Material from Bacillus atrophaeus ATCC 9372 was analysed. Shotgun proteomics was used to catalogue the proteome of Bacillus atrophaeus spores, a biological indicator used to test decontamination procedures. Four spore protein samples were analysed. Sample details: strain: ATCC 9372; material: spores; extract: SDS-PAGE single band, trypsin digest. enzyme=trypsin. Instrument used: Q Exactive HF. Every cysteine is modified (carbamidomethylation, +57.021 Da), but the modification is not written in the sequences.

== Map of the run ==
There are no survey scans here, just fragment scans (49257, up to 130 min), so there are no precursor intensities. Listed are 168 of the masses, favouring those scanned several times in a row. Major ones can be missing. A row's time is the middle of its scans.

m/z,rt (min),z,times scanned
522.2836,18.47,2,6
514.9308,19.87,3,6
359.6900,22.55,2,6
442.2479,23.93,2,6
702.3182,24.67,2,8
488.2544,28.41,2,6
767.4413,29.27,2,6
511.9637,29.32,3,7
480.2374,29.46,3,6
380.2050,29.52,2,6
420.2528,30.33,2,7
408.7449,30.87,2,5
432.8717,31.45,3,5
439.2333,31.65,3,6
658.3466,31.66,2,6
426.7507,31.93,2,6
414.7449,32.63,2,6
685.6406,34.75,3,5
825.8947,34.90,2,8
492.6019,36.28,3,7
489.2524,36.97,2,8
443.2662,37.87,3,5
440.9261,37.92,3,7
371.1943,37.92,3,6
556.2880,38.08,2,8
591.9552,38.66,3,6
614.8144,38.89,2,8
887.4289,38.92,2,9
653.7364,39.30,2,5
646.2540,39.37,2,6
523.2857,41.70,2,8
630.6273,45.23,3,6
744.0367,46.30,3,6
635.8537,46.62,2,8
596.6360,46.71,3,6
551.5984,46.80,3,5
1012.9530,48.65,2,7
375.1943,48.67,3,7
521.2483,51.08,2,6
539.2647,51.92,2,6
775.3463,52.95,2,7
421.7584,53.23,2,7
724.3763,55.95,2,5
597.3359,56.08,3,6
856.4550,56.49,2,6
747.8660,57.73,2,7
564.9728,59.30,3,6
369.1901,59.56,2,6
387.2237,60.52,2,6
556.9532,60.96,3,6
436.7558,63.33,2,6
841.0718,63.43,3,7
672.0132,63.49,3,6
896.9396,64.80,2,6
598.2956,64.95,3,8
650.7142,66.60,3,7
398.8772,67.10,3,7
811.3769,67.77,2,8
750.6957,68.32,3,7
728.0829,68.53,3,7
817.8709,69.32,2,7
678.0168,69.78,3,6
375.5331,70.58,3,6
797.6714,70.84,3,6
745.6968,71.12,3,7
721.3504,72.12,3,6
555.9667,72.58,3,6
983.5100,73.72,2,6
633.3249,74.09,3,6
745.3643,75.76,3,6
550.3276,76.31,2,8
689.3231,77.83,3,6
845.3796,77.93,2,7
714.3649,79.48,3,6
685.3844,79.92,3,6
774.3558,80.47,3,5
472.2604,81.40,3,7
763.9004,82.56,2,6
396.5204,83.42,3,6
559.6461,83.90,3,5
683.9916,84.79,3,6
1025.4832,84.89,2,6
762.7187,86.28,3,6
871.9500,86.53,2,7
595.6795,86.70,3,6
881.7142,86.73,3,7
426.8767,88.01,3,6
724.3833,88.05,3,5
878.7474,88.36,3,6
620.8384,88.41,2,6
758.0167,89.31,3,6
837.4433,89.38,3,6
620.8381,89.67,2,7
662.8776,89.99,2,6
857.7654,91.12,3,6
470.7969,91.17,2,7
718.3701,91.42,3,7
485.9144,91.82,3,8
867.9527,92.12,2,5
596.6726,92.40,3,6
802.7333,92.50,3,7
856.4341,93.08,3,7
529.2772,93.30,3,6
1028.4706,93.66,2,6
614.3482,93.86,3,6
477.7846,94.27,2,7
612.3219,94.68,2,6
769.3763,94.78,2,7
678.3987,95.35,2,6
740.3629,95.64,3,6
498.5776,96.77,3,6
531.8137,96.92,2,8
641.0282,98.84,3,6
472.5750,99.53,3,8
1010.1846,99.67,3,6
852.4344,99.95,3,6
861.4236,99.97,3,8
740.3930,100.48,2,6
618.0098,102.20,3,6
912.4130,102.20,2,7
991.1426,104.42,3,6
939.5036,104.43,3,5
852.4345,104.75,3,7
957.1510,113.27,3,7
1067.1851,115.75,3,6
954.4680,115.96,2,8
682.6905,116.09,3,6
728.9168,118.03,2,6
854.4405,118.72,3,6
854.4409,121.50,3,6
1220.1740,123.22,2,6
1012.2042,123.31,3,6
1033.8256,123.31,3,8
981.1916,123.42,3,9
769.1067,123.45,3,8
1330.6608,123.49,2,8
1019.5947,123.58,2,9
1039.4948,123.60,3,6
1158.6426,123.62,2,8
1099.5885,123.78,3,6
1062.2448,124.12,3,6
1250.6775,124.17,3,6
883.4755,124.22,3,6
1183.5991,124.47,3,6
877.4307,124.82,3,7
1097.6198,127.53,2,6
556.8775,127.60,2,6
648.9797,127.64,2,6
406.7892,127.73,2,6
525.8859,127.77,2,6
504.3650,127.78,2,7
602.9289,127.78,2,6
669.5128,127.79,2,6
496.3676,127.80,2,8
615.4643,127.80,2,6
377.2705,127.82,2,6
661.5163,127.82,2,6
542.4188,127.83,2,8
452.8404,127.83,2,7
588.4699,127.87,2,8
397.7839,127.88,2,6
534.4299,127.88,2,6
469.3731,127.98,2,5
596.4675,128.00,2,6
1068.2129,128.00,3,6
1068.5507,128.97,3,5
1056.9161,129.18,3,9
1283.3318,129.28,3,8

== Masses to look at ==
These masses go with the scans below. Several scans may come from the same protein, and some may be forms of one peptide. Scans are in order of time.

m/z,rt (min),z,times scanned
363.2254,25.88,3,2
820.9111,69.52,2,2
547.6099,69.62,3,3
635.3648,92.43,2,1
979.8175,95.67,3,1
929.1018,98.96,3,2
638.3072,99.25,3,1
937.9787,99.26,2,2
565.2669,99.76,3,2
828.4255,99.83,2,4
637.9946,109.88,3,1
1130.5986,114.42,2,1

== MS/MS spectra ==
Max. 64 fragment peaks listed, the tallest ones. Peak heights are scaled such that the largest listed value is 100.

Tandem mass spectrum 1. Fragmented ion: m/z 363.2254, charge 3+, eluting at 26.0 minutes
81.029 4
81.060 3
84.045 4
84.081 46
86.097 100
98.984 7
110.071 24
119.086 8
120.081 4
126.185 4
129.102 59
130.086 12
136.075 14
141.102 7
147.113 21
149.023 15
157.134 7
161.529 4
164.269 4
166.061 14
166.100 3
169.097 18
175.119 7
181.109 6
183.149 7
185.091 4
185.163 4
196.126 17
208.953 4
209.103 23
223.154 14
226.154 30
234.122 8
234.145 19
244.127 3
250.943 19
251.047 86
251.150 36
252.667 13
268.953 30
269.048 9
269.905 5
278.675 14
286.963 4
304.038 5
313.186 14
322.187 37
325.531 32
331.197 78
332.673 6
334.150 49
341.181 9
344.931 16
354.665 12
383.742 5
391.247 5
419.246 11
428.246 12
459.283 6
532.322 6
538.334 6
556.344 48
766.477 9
Fragment annotation: 84.08 -> immonium K-17 | 86.10 -> immonium L/I | 110.07 -> immonium H | 129.10 -> y1-18 | 130.09 -> y1-17 | 141.10 -> int(AP-28) | 147.11 -> y1 | 166.10 -> y3(2+) | 169.10 -> int(AP) | 181.11 -> int(HA-28) | 185.09 -> int(PS) | 209.10 -> int(HA) | 223.15 -> a2 | 226.15 -> int(PK) | 234.15 -> y2 | 251.15 -> b2 | 278.68 -> y5(2+) | 313.19 -> y3-18 | 322.19 -> b3 | 325.53 -> y9(3+) | 331.20 -> y3 | 383.74 -> y7(2+) | 532.32 -> b5 | 538.33 -> y5-18 | 556.34 -> y5 | 766.48 -> y7
ID: LHAPIPKPSK [99%]

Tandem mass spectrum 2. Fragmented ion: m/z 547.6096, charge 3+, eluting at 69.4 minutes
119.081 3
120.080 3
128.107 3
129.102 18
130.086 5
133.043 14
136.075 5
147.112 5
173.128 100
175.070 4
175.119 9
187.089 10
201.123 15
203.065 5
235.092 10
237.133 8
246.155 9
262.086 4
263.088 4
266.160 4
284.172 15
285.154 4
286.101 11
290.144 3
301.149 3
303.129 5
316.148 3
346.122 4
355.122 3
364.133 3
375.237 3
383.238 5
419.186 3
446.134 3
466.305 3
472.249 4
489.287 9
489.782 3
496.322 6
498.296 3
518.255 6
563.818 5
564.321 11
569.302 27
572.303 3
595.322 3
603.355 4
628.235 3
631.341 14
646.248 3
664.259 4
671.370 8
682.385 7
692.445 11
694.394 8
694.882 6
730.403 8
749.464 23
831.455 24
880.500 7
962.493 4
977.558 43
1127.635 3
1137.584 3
Fragment annotation: 129.10 -> y1-18 | 130.09 -> y1-17 | 133.04 -> immonium C(cam) | 147.11 -> y1 | 173.13 -> a2 | 175.07 -> int(DS-28) | 201.12 -> b2 | 203.07 -> int(DS) | 237.13 -> int(VH) | 262.09 -> int(TC) | 266.16 -> y2-18 | 284.17 -> y2 | 316.15 -> b3 | 375.24 -> y7(2+) | 383.24 -> y3 | 489.29 -> y9(2+) | 496.32 -> y4 | 569.30 -> y10(2+) | 595.32 -> int(PMGPVL) | 646.25 -> b6-18 | 664.26 -> b6 | 692.45 -> y6 | 749.46 -> y7 | 880.50 -> y8 | 977.56 -> y9 | 1137.58 -> y10
ID: SLDSTCPMGPVLVHK [99%]

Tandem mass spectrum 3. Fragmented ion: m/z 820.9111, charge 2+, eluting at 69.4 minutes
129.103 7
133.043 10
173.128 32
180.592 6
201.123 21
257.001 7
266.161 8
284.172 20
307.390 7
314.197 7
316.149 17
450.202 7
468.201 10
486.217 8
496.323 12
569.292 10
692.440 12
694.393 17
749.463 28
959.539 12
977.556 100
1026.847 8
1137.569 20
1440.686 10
The same neutral mass as scan 2, in a different charge state and at about the same time. Recurring here: scan 2's b3, y2, y4, y6, y7, y9, y10 and y10(2+).
Fragment annotation: 129.10 -> y1-18 | 133.04 -> immonium C(cam) | 173.13 -> a2 | 201.12 -> b2 | 266.16 -> y2-18 | 284.17 -> y2 | 316.15 -> b3 | 486.22 -> b5-18 | 496.32 -> y4 | 569.29 -> y10(2+) | 692.44 -> y6 | 749.46 -> y7 | 977.56 -> y9 | 1137.57 -> y10 | 1440.69 -> y13
ID: SLDSTCPMGPVLVHK [99%]

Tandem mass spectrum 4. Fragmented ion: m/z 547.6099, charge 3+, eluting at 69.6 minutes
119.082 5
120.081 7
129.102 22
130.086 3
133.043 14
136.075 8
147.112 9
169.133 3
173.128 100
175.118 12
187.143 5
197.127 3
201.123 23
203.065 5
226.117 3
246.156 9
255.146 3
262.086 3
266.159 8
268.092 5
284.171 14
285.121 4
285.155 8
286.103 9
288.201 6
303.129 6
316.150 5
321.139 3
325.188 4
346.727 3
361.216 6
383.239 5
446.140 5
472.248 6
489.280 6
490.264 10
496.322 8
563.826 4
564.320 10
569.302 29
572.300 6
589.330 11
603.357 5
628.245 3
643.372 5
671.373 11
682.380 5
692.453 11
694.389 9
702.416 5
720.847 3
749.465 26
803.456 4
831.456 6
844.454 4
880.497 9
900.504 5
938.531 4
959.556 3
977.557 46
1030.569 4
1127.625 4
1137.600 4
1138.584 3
The same neutral mass as scan 3, in a different charge state and at about the same time. The peaks in common include that scan's b2, b3, y2, y4, y6, y7, y9 and y10(2+).
Fragment annotation: 129.10 -> y1-18 | 130.09 -> y1-17 | 133.04 -> immonium C(cam) | 147.11 -> y1 | 169.13 -> int(PV-28) | 173.13 -> a2 | 197.13 -> int(PV) | 201.12 -> b2 | 203.07 -> int(DS) | 262.09 -> int(TC) | 266.16 -> y2-18 | 284.17 -> y2 | 316.15 -> b3 | 346.73 -> y6(2+) | 383.24 -> y3 | 489.28 -> y9(2+) | 496.32 -> y4 | 569.30 -> y10(2+) | 692.45 -> y6 | 720.85 -> y13(2+) | 749.47 -> y7 | 880.50 -> y8 | 977.56 -> y9 | 1137.60 -> y10
ID: SLDSTCPMGPVLVHK [99%]

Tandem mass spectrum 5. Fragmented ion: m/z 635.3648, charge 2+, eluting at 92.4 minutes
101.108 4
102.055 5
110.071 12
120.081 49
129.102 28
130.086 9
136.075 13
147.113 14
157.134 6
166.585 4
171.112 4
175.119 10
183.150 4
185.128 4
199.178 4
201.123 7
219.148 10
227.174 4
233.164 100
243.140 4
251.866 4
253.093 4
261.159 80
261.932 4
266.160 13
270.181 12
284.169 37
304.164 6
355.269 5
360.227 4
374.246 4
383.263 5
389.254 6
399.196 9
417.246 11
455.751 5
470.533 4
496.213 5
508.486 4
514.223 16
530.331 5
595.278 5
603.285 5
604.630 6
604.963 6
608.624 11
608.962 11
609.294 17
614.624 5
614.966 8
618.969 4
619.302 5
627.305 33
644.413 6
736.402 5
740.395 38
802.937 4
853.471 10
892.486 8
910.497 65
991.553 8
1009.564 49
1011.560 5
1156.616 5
Fragment annotation: 101.11 -> immonium K | 110.07 -> immonium H | 120.08 -> immonium F | 129.10 -> y1-18 | 130.09 -> y1-17 | 147.11 -> y1 | 171.11 -> int(GL) | 199.18 -> int(LI-28) | 227.17 -> int(LI) | 233.16 -> a2 | 253.09 -> int(DH) | 261.16 -> b2 | 266.16 -> y2-18 | 270.18 -> int(VGL) | 284.17 -> y2 | 304.16 -> int(FVG) | 360.23 -> b3 | 383.26 -> int(VGLI) | 389.25 -> a4 | 399.20 -> y3 | 417.25 -> b4 | 455.75 -> y8(2+) | 496.21 -> y4-18 | 514.22 -> y4 | 530.33 -> b5 | 609.29 -> y5-18 | 627.31 -> y5 | 740.40 -> y6 | 853.47 -> y7 | 892.49 -> y8-18 | 910.50 -> y8 | 991.55 -> y9-18 | 1009.56 -> y9 | 1156.62 -> y10
ID: IFVGLIIDDHK [99%]

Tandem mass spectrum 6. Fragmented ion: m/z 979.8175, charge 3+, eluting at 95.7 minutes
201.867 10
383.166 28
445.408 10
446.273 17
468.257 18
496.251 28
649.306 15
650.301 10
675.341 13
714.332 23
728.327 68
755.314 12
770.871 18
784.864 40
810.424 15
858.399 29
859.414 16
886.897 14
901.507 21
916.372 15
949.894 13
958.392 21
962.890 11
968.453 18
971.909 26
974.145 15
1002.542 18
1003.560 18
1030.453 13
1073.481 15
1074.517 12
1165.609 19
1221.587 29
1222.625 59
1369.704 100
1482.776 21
Fragment annotation: 383.17 -> b4 | 446.27 -> y4 | 468.26 -> a5 | 496.25 -> b5 | 675.34 -> y6 | 728.33 -> b13(2+) | 784.86 -> b14(2+) | 810.42 -> y14(2+) | 858.40 -> b15(2+) | 859.41 -> y15-17(2+) | 886.90 -> b16(2+) | 901.51 -> y8 | 968.45 -> b17(2+) | 974.15 -> precursor-17(3+) | 1002.54 -> y9 | 1165.61 -> y10 | 1221.59 -> y21(2+) | 1222.63 -> y11 | 1369.70 -> y12 | 1482.78 -> y13
ID: SGTHISKEEAYDHIFGYTIINDVTAR [90%]

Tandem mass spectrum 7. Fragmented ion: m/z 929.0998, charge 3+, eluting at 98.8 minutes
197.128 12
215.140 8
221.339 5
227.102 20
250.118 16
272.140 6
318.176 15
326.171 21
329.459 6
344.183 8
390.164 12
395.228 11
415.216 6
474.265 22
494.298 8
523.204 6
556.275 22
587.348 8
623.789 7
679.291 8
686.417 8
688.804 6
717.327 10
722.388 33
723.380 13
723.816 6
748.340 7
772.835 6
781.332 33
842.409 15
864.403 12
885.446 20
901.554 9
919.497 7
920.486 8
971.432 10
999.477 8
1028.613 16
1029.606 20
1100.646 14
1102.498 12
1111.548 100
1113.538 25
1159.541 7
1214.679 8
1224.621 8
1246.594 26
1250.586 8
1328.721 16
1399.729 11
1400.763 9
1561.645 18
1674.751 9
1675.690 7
Fragment annotation: 227.10 -> int(PE) | 250.12 -> a2 | 326.17 -> int(DIP) | 390.16 -> int(PEY) | 395.23 -> y3 | 494.30 -> y4 | 556.28 -> y9(2+) | 623.79 -> b11(2+) | 679.29 -> b12-18(2+) | 717.33 -> int(PEYPMV) | 722.39 -> y6 | 723.82 -> b13(2+) | 781.33 -> b14(2+) | 842.41 -> b7 | 885.45 -> y7 | 1102.50 -> b9 | 1111.55 -> y9 | 1159.54 -> b10 | 1224.62 -> y10 | 1561.65 -> b14 | 1674.75 -> b15
ID: NYKDHAIEMGSEADIPEYPMVFTK [90%]
Another precursor seems to contribute: ITEIANNAGATIVIGVGGGK (2+), giving 215.14 -> b2 | 318.18 -> y4 | 344.18 -> b3 | 474.27 -> y6 | 587.35 -> y7 | 686.42 -> y8 | 1028.61 -> y12

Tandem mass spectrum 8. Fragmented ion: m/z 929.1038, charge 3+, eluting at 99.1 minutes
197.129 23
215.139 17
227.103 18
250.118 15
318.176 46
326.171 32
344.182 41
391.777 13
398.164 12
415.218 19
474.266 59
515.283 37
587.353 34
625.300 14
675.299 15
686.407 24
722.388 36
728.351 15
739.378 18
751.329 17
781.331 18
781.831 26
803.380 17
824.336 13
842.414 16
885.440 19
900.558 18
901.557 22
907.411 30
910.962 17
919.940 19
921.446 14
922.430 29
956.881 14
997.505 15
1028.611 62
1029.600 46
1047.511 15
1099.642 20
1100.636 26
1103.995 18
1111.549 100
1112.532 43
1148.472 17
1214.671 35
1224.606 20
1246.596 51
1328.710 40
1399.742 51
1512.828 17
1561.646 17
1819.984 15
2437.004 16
The same precursor as scan 7 and at about the same time. Recurring here: that scan's b7, b14, b14(2+), y6 and y9.
Fragment annotation: 250.12 -> a2 | 722.39 -> y6 | 781.33 -> b14(2+) | 781.83 -> b14(2+) isotope | 842.41 -> b7 | 1111.55 -> y9 | 1561.65 -> b14
ID: NYKDHAIEMGSEADIPEYPMVFTK [60%]
Another precursor seems to contribute: ITEIANNAGATIVIGVGGGK (2+), giving 215.14 -> b2 | 318.18 -> y4 | 344.18 -> b3 | 474.27 -> y6 | 587.35 -> y7 | 1028.61 -> y12 | 1099.64 -> y13

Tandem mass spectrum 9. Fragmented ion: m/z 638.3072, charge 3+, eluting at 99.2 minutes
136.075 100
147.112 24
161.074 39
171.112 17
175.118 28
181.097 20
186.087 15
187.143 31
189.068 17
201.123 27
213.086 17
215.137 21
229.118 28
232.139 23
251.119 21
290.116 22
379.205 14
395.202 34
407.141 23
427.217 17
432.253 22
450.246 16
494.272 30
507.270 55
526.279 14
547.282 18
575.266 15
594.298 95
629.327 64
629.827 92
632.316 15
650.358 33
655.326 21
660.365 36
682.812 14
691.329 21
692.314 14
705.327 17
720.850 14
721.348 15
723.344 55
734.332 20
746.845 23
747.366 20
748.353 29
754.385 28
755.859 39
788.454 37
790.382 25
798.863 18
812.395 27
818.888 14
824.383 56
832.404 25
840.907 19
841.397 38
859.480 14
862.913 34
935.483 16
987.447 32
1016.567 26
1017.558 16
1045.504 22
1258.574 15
Fragment annotation: 136.08 -> immonium Y | 175.12 -> y1 | 232.14 -> y2 | 379.21 -> y3 | 427.22 -> int(PTVE) | 450.25 -> y4 | 507.27 -> y5 | 594.30 -> y6 | 655.33 -> int(PTVEVE) | 705.33 -> y7-18 | 723.34 -> y7 | 824.38 -> y8 | 987.45 -> y9
ID: GNPTVEVEVYTESGAFGR picked at isotope +1 [90%]

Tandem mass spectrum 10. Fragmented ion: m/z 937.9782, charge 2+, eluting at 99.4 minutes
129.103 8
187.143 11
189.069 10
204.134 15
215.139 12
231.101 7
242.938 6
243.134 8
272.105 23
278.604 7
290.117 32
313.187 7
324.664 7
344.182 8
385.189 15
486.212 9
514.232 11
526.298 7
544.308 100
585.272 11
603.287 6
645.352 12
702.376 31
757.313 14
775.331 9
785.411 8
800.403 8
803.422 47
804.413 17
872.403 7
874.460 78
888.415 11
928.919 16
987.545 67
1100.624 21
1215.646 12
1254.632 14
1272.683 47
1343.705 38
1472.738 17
Fragment annotation: 129.10 -> y1-18 | 187.14 -> int(TL-28) | 189.07 -> b2 | 204.13 -> y2 | 215.14 -> int(TL) | 243.13 -> int(LE) | 272.11 -> b3-18 | 290.12 -> b3 | 344.18 -> int(TLE) | 385.19 -> b4-18 | 514.23 -> b5-18 | 526.30 -> y6-18 | 544.31 -> y6 | 585.27 -> b6-18 | 603.29 -> b6 | 645.35 -> y7 | 702.38 -> y8 | 757.31 -> b8-18 | 775.33 -> b8 | 785.41 -> y9-18 | 803.42 -> y9 | 874.46 -> y10 | 888.42 -> b9 | 987.55 -> y11 | 1100.62 -> y12 | 1215.65 -> y13 | 1272.68 -> y14 | 1343.71 -> y15 | 1472.74 -> y16
ID: GMTLEAGDIIATGTPSGVGK [99%]

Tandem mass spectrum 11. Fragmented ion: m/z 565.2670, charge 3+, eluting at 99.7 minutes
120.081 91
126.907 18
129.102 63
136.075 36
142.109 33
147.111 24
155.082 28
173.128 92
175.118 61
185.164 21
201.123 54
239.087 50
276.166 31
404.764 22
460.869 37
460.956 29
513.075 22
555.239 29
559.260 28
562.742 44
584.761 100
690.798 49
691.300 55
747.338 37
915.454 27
Fragment annotation: 173.13 -> a2 | 175.12 -> y1 | 201.12 -> b2 | 276.17 -> y2 | 460.87 -> y11(3+) | 559.26 -> precursor-18(3+) | 584.76 -> y9(2+) | 690.80 -> y11(2+) | 691.30 -> y11(2+) isotope | 747.34 -> y12(2+)
ID: SLIPDPQCLQVETR with a calcium ion in place of two protons (+37.947 Da); the site is not settled [40%]

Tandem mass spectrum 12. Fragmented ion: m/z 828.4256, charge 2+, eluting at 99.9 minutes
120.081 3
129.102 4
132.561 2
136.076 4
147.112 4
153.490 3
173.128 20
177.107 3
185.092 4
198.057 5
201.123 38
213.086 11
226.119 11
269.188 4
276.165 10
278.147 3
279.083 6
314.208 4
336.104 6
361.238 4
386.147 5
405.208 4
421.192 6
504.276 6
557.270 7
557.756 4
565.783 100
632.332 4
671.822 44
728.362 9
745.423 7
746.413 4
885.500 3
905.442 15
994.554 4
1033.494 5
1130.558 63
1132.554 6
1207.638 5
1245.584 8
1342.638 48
Fragment annotation: 173.13 -> a2 | 185.09 -> int(PD-28) | 201.12 -> b2 | 213.09 -> int(PD) | 226.12 -> int(PQ) | 276.17 -> y2 | 314.21 -> b3 | 386.15 -> int(PQC) | 405.21 -> y3 | 504.28 -> y4 | 557.27 -> y9-17(2+) | 565.78 -> y9(2+) | 632.33 -> y5 | 671.82 -> y11(2+) | 728.36 -> y12(2+) | 745.42 -> y6 | 905.44 -> y7 | 1130.56 -> y9 | 1245.58 -> y10 | 1342.64 -> y11
ID: SLIPDPQCLQVETR [99%]

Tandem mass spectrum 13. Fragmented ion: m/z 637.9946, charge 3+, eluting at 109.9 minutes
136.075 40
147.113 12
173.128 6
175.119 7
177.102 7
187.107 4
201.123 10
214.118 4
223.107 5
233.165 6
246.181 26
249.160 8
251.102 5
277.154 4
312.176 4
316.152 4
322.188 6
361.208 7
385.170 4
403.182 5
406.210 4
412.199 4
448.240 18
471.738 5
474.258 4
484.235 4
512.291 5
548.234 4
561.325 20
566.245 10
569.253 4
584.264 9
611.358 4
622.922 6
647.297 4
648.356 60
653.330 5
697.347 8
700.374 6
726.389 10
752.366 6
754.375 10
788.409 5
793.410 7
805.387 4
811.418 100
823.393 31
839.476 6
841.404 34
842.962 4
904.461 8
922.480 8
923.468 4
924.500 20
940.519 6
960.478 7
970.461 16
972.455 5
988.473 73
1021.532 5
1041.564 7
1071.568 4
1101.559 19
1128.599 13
Fragment annotation: 136.08 -> immonium Y | 147.11 -> y1 | 173.13 -> int(SL-28) | 201.12 -> int(SL) | 223.11 -> int(YS-28) | 246.18 -> y2 | 249.16 -> int(IY-28) | 251.10 -> int(YS) | 277.15 -> int(IY) | 316.15 -> int(LSD) | 322.19 -> b3-18 | 361.21 -> y3 | 403.18 -> int(SLSD) | 406.21 -> y7(2+) | 412.20 -> b8-18(2+) | 448.24 -> y4 | 561.33 -> y5 | 569.25 -> int(PNDEL) | 584.26 -> b5 | 648.36 -> y6 | 697.35 -> b6 | 754.38 -> b7 | 793.41 -> y7-18 | 811.42 -> y7 | 823.39 -> b8-18 | 841.40 -> b8 | 924.50 -> y8 | 960.48 -> a9 | 970.46 -> b9-18 | 988.47 -> b9 | 1071.57 -> y9 | 1101.56 -> b10
ID: KPNDELGSFIYSLSDVK [99%]

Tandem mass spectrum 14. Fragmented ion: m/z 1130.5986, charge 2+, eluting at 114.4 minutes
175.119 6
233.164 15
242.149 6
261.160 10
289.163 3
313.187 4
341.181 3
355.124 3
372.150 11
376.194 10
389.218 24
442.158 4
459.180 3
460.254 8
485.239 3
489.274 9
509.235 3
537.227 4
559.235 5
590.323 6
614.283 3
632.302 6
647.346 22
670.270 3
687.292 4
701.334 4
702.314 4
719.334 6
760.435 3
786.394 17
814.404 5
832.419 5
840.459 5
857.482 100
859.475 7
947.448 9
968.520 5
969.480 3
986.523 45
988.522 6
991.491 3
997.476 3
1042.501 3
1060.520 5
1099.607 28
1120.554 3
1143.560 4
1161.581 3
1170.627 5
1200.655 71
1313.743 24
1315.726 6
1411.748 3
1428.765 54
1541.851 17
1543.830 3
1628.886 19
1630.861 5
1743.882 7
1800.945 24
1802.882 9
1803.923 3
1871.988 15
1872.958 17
Fragment annotation: 175.12 -> y1 | 233.16 -> a2 | 242.15 -> int(LQ) | 261.16 -> b2 | 289.16 -> y2 | 313.19 -> int(LQA) | 372.15 -> int(QAGD) | 376.19 -> y3 | 389.22 -> b3 | 460.25 -> b4 | 489.27 -> y4 | 590.32 -> y5 | 632.30 -> b6 | 647.35 -> y6 | 702.31 -> b7-17 | 719.33 -> b7 | 760.44 -> y7 | 814.40 -> b8-18 | 832.42 -> b8 | 840.46 -> y8-17 | 857.48 -> y8 | 947.45 -> b9 | 968.52 -> y9-18 | 986.52 -> y9 | 1060.52 -> b10 | 1099.61 -> y10 | 1143.56 -> b11-18 | 1161.58 -> b11 | 1200.66 -> y11 | 1313.74 -> y12 | 1411.75 -> y13-17 | 1428.77 -> y13 | 1541.85 -> y14 | 1628.89 -> y15 | 1800.95 -> y17 | 1871.99 -> y18
ID: FLQAGDSIDITIEPIGTLSNR [99%]

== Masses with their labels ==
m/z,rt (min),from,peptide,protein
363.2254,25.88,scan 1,LHAPIPKPSK,Catabolic enzyme (A0ABM5LUX2)
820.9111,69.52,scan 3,SLDSTCPMGPVLVHK,Catabolic enzyme (A0ABM5LUX2)
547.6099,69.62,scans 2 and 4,SLDSTCPMGPVLVHK,Catabolic enzyme (A0ABM5LUX2)
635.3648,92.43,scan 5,IFVGLIIDDHK,Catabolic enzyme (A0ABM5LUX2)
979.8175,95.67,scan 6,SGTHISKEEAYDHIFGYTIINDVTAR,Catabolic enzyme (A0ABM5LUX2)
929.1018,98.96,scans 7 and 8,NYKDHAIEMGSEADIPEYPMVFTK,Catabolic enzyme (A0ABM5LUX2)
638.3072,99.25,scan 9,GNPTVEVEVYTESGAFGR picked at isotope +1,eno
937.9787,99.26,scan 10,GMTLEAGDIIATGTPSGVGK,Catabolic enzyme (A0ABM5LUX2)
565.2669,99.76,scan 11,SLIPDPQCLQVETR with a calcium ion in place of two protons (+37.947 Da) (unlocalised) (only a guess),"Catabolic enzyme (A0ABM5LUX2), if the peptide is right"
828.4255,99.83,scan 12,SLIPDPQCLQVETR,Catabolic enzyme (A0ABM5LUX2)
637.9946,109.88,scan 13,KPNDELGSFIYSLSDVK,Catabolic enzyme (A0ABM5LUX2)
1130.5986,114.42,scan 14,FLQAGDSIDITIEPIGTLSNR,Catabolic enzyme (A0ABM5LUX2)

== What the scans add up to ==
- Scans 1, 2, 3, 4, 5, 6, 7, 10, 12, 13 and 14: 9 peptides of Catabolic enzyme (BATR1942_02990, A0ABM5LUX2). These scans cover residues 12-22, 66-92, 100-123, 158-183, 197-225, 253-272 and 279-299 of its 301 residues. Scans 8 and 11 may belong here too.